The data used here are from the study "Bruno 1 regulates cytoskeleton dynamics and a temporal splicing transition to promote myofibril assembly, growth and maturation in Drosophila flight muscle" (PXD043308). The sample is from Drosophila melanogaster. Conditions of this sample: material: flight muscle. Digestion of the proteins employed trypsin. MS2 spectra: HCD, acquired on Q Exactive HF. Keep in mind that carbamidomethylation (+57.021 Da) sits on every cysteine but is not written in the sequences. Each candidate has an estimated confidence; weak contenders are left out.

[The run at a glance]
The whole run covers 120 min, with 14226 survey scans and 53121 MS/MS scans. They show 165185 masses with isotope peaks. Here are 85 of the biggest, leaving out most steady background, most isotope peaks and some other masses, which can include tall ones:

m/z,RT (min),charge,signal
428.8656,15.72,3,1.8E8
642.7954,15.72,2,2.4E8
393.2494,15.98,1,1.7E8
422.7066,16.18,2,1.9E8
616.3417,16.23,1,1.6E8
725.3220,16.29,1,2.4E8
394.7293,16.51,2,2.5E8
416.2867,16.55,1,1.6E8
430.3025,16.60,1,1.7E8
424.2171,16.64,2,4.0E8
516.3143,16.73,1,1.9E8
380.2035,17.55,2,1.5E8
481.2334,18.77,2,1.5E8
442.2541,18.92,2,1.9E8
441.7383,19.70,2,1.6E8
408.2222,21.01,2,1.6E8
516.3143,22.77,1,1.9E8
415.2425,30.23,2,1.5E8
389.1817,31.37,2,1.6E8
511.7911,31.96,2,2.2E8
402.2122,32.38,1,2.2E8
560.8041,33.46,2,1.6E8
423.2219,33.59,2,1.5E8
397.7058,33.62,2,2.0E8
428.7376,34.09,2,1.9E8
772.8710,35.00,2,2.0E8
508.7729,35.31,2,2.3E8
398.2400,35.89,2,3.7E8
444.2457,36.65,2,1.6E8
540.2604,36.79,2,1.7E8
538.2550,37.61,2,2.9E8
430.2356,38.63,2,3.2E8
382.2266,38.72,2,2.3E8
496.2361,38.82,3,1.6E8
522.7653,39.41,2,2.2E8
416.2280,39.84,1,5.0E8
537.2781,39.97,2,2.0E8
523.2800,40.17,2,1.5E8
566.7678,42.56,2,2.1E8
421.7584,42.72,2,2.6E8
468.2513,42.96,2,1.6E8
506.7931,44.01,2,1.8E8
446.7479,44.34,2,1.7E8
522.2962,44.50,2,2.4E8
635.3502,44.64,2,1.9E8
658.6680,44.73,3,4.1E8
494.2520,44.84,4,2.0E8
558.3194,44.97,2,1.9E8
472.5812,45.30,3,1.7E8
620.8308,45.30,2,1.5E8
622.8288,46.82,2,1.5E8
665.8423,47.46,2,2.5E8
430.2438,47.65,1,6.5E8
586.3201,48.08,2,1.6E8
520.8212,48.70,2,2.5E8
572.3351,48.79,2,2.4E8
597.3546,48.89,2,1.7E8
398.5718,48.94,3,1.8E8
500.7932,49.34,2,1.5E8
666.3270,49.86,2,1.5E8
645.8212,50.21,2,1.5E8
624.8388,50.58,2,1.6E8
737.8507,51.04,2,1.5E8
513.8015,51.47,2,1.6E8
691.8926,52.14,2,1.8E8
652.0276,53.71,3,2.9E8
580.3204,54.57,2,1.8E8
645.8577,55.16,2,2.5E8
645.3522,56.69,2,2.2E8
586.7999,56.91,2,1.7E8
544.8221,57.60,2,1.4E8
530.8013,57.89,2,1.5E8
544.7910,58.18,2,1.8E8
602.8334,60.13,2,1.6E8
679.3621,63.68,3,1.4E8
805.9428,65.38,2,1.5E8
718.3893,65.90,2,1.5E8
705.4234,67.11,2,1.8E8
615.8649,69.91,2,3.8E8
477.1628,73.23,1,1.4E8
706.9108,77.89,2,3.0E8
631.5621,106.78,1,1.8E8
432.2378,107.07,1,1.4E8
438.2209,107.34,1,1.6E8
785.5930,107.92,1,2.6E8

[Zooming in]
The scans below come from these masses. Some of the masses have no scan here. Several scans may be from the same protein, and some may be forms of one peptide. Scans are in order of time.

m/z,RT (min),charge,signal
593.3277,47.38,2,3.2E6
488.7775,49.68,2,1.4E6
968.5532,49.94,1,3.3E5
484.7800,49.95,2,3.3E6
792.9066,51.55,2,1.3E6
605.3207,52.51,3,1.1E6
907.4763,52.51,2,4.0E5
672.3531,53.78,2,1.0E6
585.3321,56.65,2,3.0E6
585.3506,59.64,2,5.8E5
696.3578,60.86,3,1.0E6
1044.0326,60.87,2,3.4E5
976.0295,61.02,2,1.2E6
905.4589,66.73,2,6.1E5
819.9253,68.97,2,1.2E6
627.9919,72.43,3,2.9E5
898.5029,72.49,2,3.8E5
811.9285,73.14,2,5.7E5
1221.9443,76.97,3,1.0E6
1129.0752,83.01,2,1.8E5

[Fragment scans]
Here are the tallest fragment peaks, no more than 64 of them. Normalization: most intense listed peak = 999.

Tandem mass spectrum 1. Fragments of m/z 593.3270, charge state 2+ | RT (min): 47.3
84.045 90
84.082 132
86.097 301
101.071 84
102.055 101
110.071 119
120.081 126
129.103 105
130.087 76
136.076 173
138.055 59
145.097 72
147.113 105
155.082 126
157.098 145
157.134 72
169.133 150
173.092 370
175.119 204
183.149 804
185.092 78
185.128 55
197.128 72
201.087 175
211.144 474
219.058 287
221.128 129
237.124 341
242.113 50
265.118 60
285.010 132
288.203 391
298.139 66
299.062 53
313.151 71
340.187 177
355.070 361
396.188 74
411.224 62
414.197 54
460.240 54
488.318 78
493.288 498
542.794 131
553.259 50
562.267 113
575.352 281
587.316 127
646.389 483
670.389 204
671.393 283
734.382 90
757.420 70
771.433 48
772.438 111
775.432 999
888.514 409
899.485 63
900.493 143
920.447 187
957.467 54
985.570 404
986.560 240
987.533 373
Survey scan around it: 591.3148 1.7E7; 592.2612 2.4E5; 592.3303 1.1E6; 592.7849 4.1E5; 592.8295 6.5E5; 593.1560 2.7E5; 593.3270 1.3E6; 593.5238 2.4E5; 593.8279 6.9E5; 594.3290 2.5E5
Best match: AEPLEASTIVR
ID confidence: 0.99
Lower-ranked matches: none
Protein: AT30027p (CG10063, Q8T3V3)
Explained peaks: [(84.045, "imm E-H2O"), (86.097, "imm L/I"), (102.055, "imm E"), (173.092, "a2"), (175.119, "y1"), (201.087, "b2"), (298.139, "b3"), (340.187, "EPL internal"), (411.224, "b4"), (488.318, "y4"), (493.288, "y9++"), (575.352, "y5"), (646.389, "y6"), (757.420, "y7-H2O"), (775.432, "y7"), (888.514, "y8"), (985.570, "y9")]

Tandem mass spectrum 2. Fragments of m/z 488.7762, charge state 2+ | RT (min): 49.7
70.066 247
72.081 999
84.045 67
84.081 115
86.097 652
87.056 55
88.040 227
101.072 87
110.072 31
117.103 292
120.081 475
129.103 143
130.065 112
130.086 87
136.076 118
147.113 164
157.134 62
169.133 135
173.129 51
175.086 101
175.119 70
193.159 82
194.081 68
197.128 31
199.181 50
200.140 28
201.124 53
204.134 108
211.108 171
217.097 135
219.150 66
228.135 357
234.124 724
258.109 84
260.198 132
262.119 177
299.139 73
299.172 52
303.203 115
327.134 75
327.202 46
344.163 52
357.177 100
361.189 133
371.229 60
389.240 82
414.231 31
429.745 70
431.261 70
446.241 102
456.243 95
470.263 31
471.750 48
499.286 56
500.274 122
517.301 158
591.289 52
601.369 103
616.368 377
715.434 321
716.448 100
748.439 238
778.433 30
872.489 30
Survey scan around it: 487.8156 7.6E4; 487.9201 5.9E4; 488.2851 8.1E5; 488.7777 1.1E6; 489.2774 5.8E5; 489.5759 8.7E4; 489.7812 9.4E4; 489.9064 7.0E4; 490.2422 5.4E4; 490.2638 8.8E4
Best match: NFVVQELK
ID confidence: 0.99
Lower-ranked matches: none
Protein: Guanylate kinase (oya, Q9VTB3)
Explained peaks: [(72.081, "imm V"), (84.045, "imm E-H2O"), (84.081, "imm K-NH3"), (86.097, "imm L/I"), (87.056, "a1"), (101.072, "imm Q"), (120.081, "imm F"), (129.103, "y1-H2O"), (130.086, "y1-NH3"), (147.113, "y1"), (200.140, "VQ-CO internal"), (228.135, "VQ internal"), (234.124, "a2"), (258.109, "QE internal"), (260.198, "y2"), (262.119, "b2"), (327.202, "VVQ internal"), (344.163, "b3-NH3"), (357.177, "VQE internal"), (361.189, "b3"), (371.229, "y3-H2O"), (389.240, "y3"), (456.243, "VVQE internal"), (470.263, "VQEL internal"), (499.286, "y4-H2O"), (500.274, "y4-NH3"), (517.301, "y4"), (616.368, "y5"), (715.434, "y6")]

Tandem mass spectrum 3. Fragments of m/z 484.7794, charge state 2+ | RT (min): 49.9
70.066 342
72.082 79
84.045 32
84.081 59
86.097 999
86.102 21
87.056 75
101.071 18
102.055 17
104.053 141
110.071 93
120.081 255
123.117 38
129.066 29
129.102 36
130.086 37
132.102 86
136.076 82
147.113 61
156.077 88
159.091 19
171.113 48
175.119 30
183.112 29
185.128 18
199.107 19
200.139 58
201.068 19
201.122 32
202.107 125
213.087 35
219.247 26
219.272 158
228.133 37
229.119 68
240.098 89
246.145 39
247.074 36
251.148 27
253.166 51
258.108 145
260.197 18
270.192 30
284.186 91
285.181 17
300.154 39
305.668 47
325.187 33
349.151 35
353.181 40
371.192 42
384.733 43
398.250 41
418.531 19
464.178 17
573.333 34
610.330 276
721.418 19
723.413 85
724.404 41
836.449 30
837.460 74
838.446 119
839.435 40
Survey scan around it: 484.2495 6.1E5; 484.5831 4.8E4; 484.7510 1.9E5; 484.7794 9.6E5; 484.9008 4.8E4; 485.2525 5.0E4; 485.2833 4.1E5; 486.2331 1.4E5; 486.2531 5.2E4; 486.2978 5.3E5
Best match: LRQPDLNI
ID confidence: 0.99
Lower-ranked matches: none
Protein: Succinate dehydrogenase assembly factor 2-A, mitochondrial (CG14757, Q4V5I9)
Explained peaks: [(70.066, "imm P"), (84.045, "imm Q-NH3"), (86.097, "imm L/I"), (87.056, "imm N"), (101.071, "imm Q"), (132.102, "y1"), (213.087, "PD internal"), (228.133, "y2-H2O"), (229.119, "y2-NH3"), (246.145, "y2"), (253.166, "b2-NH3"), (270.192, "b2"), (305.668, "b5++"), (398.250, "b3"), (610.330, "b5"), (723.413, "b6"), (837.460, "b7"), (838.446, "y7-NH3")]

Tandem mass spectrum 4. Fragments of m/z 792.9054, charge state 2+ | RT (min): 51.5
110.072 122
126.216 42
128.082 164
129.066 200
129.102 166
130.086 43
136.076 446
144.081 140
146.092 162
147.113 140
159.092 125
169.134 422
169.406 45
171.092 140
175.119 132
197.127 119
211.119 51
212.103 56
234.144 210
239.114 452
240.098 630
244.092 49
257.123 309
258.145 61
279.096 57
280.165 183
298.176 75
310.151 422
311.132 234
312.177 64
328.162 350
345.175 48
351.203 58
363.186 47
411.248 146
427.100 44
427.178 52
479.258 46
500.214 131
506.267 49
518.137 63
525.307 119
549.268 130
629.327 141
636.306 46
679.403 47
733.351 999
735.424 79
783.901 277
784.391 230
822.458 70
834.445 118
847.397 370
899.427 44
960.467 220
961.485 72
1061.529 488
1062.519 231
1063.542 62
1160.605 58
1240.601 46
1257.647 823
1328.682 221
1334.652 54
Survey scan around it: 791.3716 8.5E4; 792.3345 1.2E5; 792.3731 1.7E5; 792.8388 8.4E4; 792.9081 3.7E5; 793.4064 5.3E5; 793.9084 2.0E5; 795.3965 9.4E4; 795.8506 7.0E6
Best match: QQAPVTLNPSWESK
ID confidence: 0.99
Lower-ranked matches: none
Protein: Equilibrative nucleoside transporter 2, isoform A (Ent2, Q9VMB6)
Explained peaks: [(129.102, "y1-H2O"), (130.086, "y1-NH3"), (147.113, "y1"), (159.092, "imm W"), (169.134, "PV-CO internal"), (197.127, "PV internal"), (212.103, "NP internal"), (234.144, "y2"), (239.114, "b2-H2O"), (240.098, "b2-NH3"), (257.123, "b2"), (280.165, "PVT-H2O internal"), (298.176, "PVT internal"), (310.151, "b3-H2O"), (311.132, "b3-NH3"), (328.162, "b3"), (345.175, "y3-H2O"), (363.186, "y3"), (500.214, "PSWE internal"), (506.267, "b5-H2O"), (525.307, "PVTLN internal"), (549.268, "y4"), (629.327, "y11++"), (636.306, "y5"), (733.351, "y6"), (783.901, "parent-H2O++"), (784.391, "parent-NH3++"), (834.445, "b8-H2O"), (847.397, "y7"), (960.467, "y8"), (1061.529, "y9"), (1160.605, "y10"), (1240.601, "y11-NH3"), (1257.647, "y11"), (1328.682, "y12"), (1334.652, "b12-NH3")]

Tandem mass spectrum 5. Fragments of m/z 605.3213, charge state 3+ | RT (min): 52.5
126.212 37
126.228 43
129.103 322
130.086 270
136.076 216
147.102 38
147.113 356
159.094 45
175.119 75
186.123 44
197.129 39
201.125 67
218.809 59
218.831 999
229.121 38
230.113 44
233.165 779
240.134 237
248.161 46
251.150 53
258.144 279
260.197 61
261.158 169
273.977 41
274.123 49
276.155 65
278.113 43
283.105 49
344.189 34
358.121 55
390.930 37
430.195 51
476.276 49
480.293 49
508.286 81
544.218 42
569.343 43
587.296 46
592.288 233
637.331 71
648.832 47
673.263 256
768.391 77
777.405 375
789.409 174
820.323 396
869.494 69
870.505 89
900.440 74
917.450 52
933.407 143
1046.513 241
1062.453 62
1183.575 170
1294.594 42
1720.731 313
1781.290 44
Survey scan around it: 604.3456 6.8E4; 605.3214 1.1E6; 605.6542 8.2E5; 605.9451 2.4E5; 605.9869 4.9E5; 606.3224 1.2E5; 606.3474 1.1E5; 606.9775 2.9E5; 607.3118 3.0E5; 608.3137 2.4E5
Best match: FIGSLLHEQGQGADTIK
ID confidence: 0.99
Lower-ranked matches: none
Protein: Elongator complex protein 5 (Elp5, Q24050)
Explained peaks: [(129.103, "y1-H2O"), (130.086, "y1-NH3"), (147.113, "y1"), (233.165, "a2"), (240.134, "IGS-H2O internal"), (258.144, "IGS internal"), (260.197, "y2"), (261.158, "b2"), (476.276, "y4"), (587.296, "y6-NH3"), (592.288, "y11++"), (648.832, "y12++"), (768.391, "y15-H2O++"), (777.405, "y15++"), (789.409, "y8"), (900.440, "y9-NH3"), (1046.513, "y10"), (1183.575, "y11")]

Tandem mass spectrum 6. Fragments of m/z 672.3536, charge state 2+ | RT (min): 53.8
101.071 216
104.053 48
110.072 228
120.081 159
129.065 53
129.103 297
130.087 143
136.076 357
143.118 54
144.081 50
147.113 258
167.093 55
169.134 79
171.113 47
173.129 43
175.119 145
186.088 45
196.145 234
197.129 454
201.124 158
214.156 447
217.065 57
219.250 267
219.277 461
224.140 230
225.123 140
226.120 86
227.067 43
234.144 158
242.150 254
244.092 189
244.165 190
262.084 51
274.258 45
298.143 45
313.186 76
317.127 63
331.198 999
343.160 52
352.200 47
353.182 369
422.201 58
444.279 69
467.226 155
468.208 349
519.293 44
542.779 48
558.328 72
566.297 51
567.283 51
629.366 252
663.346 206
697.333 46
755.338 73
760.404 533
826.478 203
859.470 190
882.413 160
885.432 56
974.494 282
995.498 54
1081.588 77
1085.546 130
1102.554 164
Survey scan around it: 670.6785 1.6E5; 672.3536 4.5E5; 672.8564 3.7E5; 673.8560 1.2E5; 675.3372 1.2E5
Best match: QLQDVMANLPSK
ID confidence: 0.99
Lower-ranked matches: none
Protein: AT30027p (CG10063, Q8T3V3)
Explained peaks: [(101.071, "a1"), (104.053, "imm M"), (129.103, "y1-H2O"), (130.087, "y1-NH3"), (147.113, "y1"), (186.088, "AN internal"), (214.156, "a2"), (224.140, "b2-H2O"), (225.123, "b2-NH3"), (234.144, "y2"), (242.150, "b2"), (244.092, "QD internal"), (313.186, "y3-H2O"), (317.127, "MAN internal"), (331.198, "y3"), (343.160, "QDV internal"), (352.200, "b3-H2O"), (353.182, "b3-NH3"), (444.279, "y4"), (467.226, "b4-H2O"), (468.208, "b4-NH3"), (542.779, "y10-H2O++"), (558.328, "y5"), (566.297, "b5-H2O"), (567.283, "b5-NH3"), (629.366, "y6"), (663.346, "parent-H2O++"), (697.333, "b6-H2O"), (760.404, "y7"), (859.470, "y8"), (882.413, "b8-H2O"), (974.494, "y9"), (995.498, "b9-H2O"), (1085.546, "y10-NH3"), (1102.554, "y10")]

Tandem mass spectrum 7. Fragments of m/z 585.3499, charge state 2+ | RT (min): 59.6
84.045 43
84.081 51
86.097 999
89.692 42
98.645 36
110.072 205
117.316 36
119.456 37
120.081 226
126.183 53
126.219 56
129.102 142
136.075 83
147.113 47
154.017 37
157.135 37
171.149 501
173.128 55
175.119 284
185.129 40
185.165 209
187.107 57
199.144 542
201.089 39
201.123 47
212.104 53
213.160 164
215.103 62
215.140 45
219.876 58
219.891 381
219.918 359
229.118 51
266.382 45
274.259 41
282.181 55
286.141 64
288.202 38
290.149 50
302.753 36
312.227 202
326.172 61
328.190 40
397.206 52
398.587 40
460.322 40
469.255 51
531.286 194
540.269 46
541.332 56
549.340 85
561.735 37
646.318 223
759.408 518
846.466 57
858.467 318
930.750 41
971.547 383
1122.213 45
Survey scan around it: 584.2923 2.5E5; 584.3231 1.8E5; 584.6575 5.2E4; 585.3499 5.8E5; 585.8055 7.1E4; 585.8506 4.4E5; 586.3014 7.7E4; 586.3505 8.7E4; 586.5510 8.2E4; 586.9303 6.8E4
Best match: VVLVIDELNR
ID confidence: 0.99
Lower-ranked matches: none
Protein: Elongator complex protein 5 (Elp5, Q24050)
Explained peaks: [(84.045, "imm E-H2O"), (86.097, "imm L/I"), (171.149, "a2"), (175.119, "y1"), (185.165, "VL-CO internal"), (199.144, "b2"), (201.123, "ID-CO internal"), (213.160, "VL internal"), (229.118, "ID internal"), (312.227, "b3"), (531.286, "y4"), (646.318, "y5"), (759.408, "y6"), (858.467, "y7"), (971.547, "y8")]

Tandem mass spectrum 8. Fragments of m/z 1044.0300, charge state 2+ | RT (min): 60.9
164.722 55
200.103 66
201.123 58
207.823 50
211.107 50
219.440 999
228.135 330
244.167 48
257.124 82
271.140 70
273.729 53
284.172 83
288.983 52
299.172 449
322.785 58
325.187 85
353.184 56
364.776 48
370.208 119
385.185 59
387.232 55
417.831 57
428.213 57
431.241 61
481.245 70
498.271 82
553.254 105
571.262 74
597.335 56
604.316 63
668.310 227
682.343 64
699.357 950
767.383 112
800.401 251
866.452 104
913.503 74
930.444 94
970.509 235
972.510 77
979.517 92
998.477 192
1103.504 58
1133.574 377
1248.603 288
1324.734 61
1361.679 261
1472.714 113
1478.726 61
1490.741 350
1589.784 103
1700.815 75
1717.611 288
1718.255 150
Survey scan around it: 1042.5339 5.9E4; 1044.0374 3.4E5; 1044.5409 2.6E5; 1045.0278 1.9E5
Best match: LNAAQVELDYGLTPGNFHK
ID confidence: 0.99
Lower-ranked matches: none
Protein: Guanylate kinase (oya, Q9VTB3)
Explained peaks: [(200.103, "AQ internal"), (211.107, "b2-NH3"), (228.135, "b2"), (257.124, "NAA internal"), (271.140, "AAQ internal"), (284.172, "y2"), (299.172, "b3"), (353.184, "b4-NH3"), (370.208, "b4"), (385.185, "NAAQ internal"), (428.213, "AQVE internal"), (431.241, "y3"), (481.245, "b5-NH3"), (498.271, "b5"), (553.254, "PGNFH internal"), (597.335, "b6"), (699.357, "y6"), (800.401, "y7"), (970.509, "y9"), (1133.574, "y10"), (1248.603, "y11"), (1361.679, "y12"), (1472.714, "y13-H2O"), (1490.741, "y13"), (1589.784, "y14"), (1700.815, "y15-NH3")]

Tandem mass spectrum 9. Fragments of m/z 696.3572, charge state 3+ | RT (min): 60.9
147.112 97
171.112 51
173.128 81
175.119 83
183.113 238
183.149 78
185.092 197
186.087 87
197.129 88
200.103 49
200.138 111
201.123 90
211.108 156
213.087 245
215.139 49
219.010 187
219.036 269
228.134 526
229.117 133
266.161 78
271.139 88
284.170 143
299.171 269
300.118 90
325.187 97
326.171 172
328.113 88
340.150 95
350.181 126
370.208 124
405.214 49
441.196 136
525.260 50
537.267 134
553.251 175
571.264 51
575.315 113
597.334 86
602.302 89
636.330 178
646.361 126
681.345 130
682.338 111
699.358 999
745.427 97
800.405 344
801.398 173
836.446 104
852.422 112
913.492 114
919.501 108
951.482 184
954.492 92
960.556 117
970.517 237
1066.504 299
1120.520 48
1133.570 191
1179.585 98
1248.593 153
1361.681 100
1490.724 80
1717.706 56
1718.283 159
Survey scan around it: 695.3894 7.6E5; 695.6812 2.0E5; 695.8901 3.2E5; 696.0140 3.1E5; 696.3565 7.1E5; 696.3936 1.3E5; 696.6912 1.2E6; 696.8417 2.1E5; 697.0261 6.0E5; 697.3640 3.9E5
The same neutral mass as scan 8, at another charge and at about the same time. Recurring here: that scan's y2, y6, y7, y9, y10, y11, y12 and y13.
Best match: LNAAQVELDYGLTPGNFHK
ID confidence: 0.99
Lower-ranked matches: none
Protein: Guanylate kinase (oya, Q9VTB3)
Explained peaks: [(147.112, "y1"), (171.112, "GL internal"), (186.087, "NA internal"), (197.129, "LT-H2O internal"), (200.103, "AQ internal"), (200.138, "a2"), (201.123, "VE-CO internal"), (211.108, "b2-NH3"), (215.139, "LT internal"), (228.134, "b2"), (229.117, "VE internal"), (266.161, "y2-H2O"), (271.139, "AAQ internal"), (284.170, "y2"), (299.171, "b3"), (350.181, "y6++"), (370.208, "b4"), (553.251, "PGNFH internal"), (597.334, "b6"), (602.302, "y5"), (681.345, "y12++"), (699.358, "y6"), (800.405, "y7"), (913.492, "y8"), (954.492, "b9"), (970.517, "y9"), (1133.570, "y10"), (1248.593, "y11"), (1361.681, "y12"), (1490.724, "y13")]

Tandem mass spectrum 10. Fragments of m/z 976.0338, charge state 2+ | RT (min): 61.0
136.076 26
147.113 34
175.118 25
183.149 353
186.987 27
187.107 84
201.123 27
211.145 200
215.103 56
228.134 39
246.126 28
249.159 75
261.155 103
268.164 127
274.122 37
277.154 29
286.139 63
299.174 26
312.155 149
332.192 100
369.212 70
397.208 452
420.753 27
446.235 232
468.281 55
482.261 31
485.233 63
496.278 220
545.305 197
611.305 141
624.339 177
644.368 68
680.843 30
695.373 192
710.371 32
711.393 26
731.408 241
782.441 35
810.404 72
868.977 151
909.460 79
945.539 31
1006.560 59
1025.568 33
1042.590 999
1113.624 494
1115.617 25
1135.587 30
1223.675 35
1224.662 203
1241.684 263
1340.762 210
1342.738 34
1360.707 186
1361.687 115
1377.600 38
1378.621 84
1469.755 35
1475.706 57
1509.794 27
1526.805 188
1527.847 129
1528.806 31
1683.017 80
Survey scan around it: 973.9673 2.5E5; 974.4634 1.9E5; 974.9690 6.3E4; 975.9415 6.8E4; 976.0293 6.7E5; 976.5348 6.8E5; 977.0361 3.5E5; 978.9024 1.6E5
Best match: DVPIGEVQAPTISVVNAGGK
ID confidence: 0.99
Lower-ranked matches: none
Protein: AT30027p (CG10063, Q8T3V3)
Explained peaks: [(147.113, "y1"), (183.149, "PI-CO internal"), (187.107, "a2"), (201.123, "IS internal"), (211.145, "PI internal"), (215.103, "b2"), (228.134, "VQ internal"), (261.155, "y3"), (268.164, "PIG internal"), (286.139, "GEV internal"), (299.174, "VQA internal"), (312.155, "b3"), (332.192, "y4"), (397.208, "PIGE internal"), (446.235, "y5"), (482.261, "b5"), (496.278, "PIGEV internal"), (545.305, "y6"), (611.305, "b6"), (624.339, "PIGEVQ internal"), (644.368, "y7"), (710.371, "b7"), (731.408, "y8"), (868.977, "y18++"), (909.460, "b9"), (945.539, "y10"), (1025.568, "y11-NH3"), (1042.590, "y11"), (1113.624, "y12"), (1223.675, "y13-H2O"), (1224.662, "y13-NH3"), (1241.684, "y13"), (1340.762, "y14"), (1509.794, "y16-NH3"), (1526.805, "y16")]

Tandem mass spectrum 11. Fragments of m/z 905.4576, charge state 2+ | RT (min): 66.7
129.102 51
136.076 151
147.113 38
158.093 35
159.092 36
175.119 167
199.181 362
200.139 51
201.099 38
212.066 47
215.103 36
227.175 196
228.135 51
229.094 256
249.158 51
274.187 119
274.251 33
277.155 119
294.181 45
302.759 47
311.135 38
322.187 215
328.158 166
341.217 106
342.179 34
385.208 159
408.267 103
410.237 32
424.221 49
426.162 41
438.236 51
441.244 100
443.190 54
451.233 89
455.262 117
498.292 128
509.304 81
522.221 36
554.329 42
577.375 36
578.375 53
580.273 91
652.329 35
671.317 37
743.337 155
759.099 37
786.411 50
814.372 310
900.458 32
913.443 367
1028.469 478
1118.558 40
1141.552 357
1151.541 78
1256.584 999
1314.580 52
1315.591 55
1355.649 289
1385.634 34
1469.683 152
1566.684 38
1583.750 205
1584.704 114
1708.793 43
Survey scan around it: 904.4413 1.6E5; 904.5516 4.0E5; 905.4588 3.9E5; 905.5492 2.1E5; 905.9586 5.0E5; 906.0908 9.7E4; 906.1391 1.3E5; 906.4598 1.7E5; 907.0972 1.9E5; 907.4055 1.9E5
Best match: IINNVDIDVAYEEFR
ID confidence: 0.99
Lower-ranked matches: none
Protein: Guanylate kinase (oya, Q9VTB3)
Explained peaks: [(136.076, "imm Y"), (158.093, "y1-NH3"), (175.119, "y1"), (199.181, "a2"), (200.139, "IN-CO internal"), (201.099, "NN-CO internal"), (215.103, "VD internal"), (227.175, "b2"), (228.135, "IN internal"), (229.094, "NN internal"), (322.187, "y2"), (341.217, "b3"), (342.179, "INN internal"), (438.236, "b4-NH3"), (441.244, "INNV internal"), (443.190, "NNVD internal"), (451.233, "y3"), (455.262, "b4"), (554.329, "b5"), (580.273, "y4"), (652.329, "b6-NH3"), (743.337, "y5"), (814.372, "y6"), (913.443, "y7"), (1028.469, "y8"), (1141.552, "y9"), (1256.584, "y10"), (1355.649, "y11"), (1469.683, "y12")]

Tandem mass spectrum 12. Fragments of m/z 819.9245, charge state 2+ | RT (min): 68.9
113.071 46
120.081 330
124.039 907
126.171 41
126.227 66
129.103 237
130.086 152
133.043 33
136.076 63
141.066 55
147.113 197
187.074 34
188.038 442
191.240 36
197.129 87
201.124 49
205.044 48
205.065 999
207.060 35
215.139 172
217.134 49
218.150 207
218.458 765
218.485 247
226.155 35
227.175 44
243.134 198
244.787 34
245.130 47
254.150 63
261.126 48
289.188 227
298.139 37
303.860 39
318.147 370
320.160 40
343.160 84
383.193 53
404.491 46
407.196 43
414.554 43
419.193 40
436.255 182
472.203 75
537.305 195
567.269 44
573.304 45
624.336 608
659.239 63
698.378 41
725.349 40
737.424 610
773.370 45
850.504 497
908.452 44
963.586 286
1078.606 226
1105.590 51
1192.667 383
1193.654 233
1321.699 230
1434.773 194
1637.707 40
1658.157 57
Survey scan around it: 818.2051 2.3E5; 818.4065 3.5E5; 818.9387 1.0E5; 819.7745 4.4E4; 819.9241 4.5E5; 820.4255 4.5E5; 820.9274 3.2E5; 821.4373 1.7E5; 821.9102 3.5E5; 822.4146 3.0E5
Best match: GM[Oxidation]LENDLLLSTFAAK
ID confidence: 0.99
Lower-ranked matches: none
Protein: Succinate dehydrogenase assembly factor 2-A, mitochondrial (CG14757, Q4V5I9)
Explained peaks: [(120.081, "imm F"), (129.103, "y1-H2O"), (130.086, "y1-NH3"), (141.066, "b2-CH4SO"), (147.113, "y1"), (201.124, "y2-NH3"), (205.065, "b2"), (215.139, "LE-CO internal"), (218.150, "y2"), (227.175, "LL internal"), (243.134, "LE internal"), (254.150, "b3-CH4SO"), (261.126, "M[Oxidation]L internal"), (289.188, "y3"), (318.147, "b3"), (320.160, "TFA internal"), (343.160, "NDL internal"), (383.193, "b4-CH4SO"), (407.196, "STFA internal"), (436.255, "y4"), (472.203, "LEND internal"), (537.305, "y5"), (624.336, "y6"), (659.239, "b6-NH3"), (725.349, "b7-CH4SO"), (737.424, "y7"), (850.504, "y8"), (963.586, "y9"), (1078.606, "y10"), (1192.667, "y11"), (1321.699, "y12"), (1434.773, "y13")]

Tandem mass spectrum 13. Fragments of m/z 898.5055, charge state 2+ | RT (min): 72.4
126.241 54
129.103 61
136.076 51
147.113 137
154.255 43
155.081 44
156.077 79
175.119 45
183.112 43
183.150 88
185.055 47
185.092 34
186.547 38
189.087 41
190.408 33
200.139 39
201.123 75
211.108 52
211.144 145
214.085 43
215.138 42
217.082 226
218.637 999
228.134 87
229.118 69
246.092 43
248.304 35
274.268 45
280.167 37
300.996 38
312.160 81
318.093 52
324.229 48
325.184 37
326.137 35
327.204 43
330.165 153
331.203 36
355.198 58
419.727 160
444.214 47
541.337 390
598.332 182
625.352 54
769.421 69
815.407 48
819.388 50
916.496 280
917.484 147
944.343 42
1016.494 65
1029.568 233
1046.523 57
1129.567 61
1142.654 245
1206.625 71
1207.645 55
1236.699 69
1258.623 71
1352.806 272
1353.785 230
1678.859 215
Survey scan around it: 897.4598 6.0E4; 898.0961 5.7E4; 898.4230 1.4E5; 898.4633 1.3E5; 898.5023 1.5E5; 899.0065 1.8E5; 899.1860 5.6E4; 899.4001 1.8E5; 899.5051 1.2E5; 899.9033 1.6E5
Best match: TDLNPILIFNNPPSIK
ID confidence: 0.99
Lower-ranked matches: none
Protein: Guanylate kinase (oya, Q9VTB3)
Explained peaks: [(129.103, "y1-H2O"), (147.113, "y1"), (189.087, "a2"), (217.082, "b2"), (312.160, "b3-H2O"), (324.229, "PIL internal"), (330.165, "b3"), (444.214, "b4"), (541.337, "y5"), (769.421, "y7"), (916.496, "y8"), (1029.568, "y9"), (1142.654, "y10"), (1352.806, "y12")]

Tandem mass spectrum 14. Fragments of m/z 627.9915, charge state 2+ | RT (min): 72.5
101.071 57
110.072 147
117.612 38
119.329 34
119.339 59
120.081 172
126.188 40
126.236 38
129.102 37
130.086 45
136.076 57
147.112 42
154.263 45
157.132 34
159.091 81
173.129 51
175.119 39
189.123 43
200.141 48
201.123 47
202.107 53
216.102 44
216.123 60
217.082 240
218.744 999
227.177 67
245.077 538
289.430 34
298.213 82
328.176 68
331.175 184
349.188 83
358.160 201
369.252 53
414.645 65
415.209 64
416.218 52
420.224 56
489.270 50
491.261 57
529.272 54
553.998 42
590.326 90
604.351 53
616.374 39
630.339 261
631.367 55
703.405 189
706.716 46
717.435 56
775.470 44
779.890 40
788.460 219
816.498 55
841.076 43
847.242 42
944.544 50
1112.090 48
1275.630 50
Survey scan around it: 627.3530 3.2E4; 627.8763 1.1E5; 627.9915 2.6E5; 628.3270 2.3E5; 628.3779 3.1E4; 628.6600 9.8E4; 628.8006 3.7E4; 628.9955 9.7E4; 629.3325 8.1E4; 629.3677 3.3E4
Best match: no peptide assigned

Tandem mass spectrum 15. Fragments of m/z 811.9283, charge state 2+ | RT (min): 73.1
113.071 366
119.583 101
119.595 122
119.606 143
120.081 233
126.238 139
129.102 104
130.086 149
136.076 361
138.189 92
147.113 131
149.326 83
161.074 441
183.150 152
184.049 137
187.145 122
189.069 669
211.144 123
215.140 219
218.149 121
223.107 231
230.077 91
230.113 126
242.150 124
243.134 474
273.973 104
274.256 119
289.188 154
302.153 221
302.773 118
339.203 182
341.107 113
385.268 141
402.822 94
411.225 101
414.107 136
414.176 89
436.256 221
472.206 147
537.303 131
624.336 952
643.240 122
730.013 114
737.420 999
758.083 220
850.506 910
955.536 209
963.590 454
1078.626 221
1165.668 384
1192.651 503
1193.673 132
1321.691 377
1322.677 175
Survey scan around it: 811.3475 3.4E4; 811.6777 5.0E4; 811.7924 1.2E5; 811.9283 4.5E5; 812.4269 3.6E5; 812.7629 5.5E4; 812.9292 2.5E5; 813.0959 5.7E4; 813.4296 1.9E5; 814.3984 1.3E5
Against scan 12, this peptide measures about 15.99 Da lighter. Shared peaks include that scan's y5, y6, y7, y8, y9, y10, y11 and y12. Moved by the same mass: that scan's b2 to 189.069, b3 to 302.153.
Best match: GMLENDLLLSTFAAK
ID confidence: 0.99
Lower-ranked matches: none
Protein: Succinate dehydrogenase assembly factor 2-A, mitochondrial (CG14757, Q4V5I9)
Explained peaks: [(120.081, "imm F"), (129.102, "y1-H2O"), (130.086, "y1-NH3"), (147.113, "y1"), (161.074, "a2"), (189.069, "b2"), (215.140, "LE-CO internal"), (218.149, "y2"), (230.077, "ND internal"), (243.134, "LE internal"), (289.188, "y3"), (302.153, "b3"), (436.256, "y4"), (472.206, "LEND internal"), (537.303, "y5"), (624.336, "y6"), (643.240, "b6-NH3"), (737.420, "y7"), (850.506, "y8"), (963.590, "y9"), (1078.626, "y10"), (1192.651, "y11"), (1321.691, "y12")]

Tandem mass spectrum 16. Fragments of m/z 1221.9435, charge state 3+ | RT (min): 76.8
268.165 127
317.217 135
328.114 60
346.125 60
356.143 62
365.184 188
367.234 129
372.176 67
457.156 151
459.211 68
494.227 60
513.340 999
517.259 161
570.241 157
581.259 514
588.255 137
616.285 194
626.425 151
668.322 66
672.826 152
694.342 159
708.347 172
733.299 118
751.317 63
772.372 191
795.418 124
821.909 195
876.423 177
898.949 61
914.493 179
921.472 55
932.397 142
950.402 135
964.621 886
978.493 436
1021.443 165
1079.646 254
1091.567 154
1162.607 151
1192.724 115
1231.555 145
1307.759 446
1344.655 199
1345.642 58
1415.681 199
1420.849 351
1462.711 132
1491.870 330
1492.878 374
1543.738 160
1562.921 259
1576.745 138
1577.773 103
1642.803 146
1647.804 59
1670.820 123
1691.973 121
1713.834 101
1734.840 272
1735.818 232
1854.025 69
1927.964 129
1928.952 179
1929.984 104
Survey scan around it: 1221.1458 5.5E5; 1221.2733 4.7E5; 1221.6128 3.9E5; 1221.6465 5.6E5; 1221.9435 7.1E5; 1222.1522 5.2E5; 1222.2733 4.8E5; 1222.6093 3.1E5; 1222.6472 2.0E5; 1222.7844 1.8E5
Best match: no peptide assigned

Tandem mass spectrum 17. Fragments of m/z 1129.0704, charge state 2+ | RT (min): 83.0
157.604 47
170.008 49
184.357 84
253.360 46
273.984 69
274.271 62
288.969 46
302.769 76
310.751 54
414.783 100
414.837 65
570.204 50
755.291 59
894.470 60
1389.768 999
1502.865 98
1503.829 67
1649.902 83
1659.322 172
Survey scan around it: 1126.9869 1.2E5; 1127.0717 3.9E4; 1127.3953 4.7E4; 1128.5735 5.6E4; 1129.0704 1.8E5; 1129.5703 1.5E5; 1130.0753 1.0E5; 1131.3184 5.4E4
Best match: NACDFFIPLTALGYTSLTPR
ID confidence: 0.60
Lower-ranked matches: none
Protein: Peroxin 11 (Pex11ab, Q7JZE1), if the peptide is right
Explained peaks: [(570.204, "CDFF internal"), (755.291, "b6"), (894.470, "y8"), (1389.768, "y13"), (1502.865, "y14"), (1649.902, "y15")]

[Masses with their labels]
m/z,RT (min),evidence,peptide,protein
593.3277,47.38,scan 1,AEPLEASTIVR,AT30027p (Q8T3V3)
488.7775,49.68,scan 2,NFVVQELK,oya
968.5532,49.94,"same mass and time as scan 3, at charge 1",LRQPDLNI,CG14757
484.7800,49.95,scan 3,LRQPDLNI,CG14757
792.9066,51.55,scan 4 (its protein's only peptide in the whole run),QQAPVTLNPSWESK,Ent2 (rests on one peptide)
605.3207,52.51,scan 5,FIGSLLHEQGQGADTIK,Elp5
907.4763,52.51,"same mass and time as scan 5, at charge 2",FIGSLLHEQGQGADTIK,Elp5
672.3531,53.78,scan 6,QLQDVMANLPSK,AT30027p (Q8T3V3)
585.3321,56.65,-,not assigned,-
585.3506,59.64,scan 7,VVLVIDELNR,Elp5
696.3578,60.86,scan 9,LNAAQVELDYGLTPGNFHK,oya
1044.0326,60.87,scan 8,LNAAQVELDYGLTPGNFHK,oya
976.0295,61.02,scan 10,DVPIGEVQAPTISVVNAGGK,AT30027p (Q8T3V3)
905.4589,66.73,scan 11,IINNVDIDVAYEEFR,oya
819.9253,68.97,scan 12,GM[Oxidation]LENDLLLSTFAAK,CG14757
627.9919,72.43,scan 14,not assigned,-
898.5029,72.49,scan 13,TDLNPILIFNNPPSIK,oya
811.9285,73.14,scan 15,GMLENDLLLSTFAAK,CG14757
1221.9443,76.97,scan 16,not assigned,-
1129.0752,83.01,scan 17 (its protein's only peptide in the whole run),NACDFFIPLTALGYTSLTPR (uncertain),"Pex11ab, if the peptide is right (rests on one peptide)"

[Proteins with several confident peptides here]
- Scans 1, 6 and 10: 3 peptides of AT30027p (CG10063, Q8T3V3). These scans cover residues 85-104, 108-118 and 145-156 of its 212 residues.
- Scans 2, 8, 9, 11 and 13: 4 peptides of Guanylate kinase (oya, Q9VTB3). These scans cover residues 144-159 and 180-221 of its 233 residues.
- Scans 3, 12 and 15: 2 peptides of Succinate dehydrogenase assembly factor 2-A, mitochondrial (CG14757, Q4V5I9). These scans cover residues 81-95 and 156-163 of its 163 residues.
- Scans 5 and 7: 2 peptides of Elongator complex protein 5 (Elp5, Q24050). These scans cover residues 12-21 and 28-44 of its 262 residues.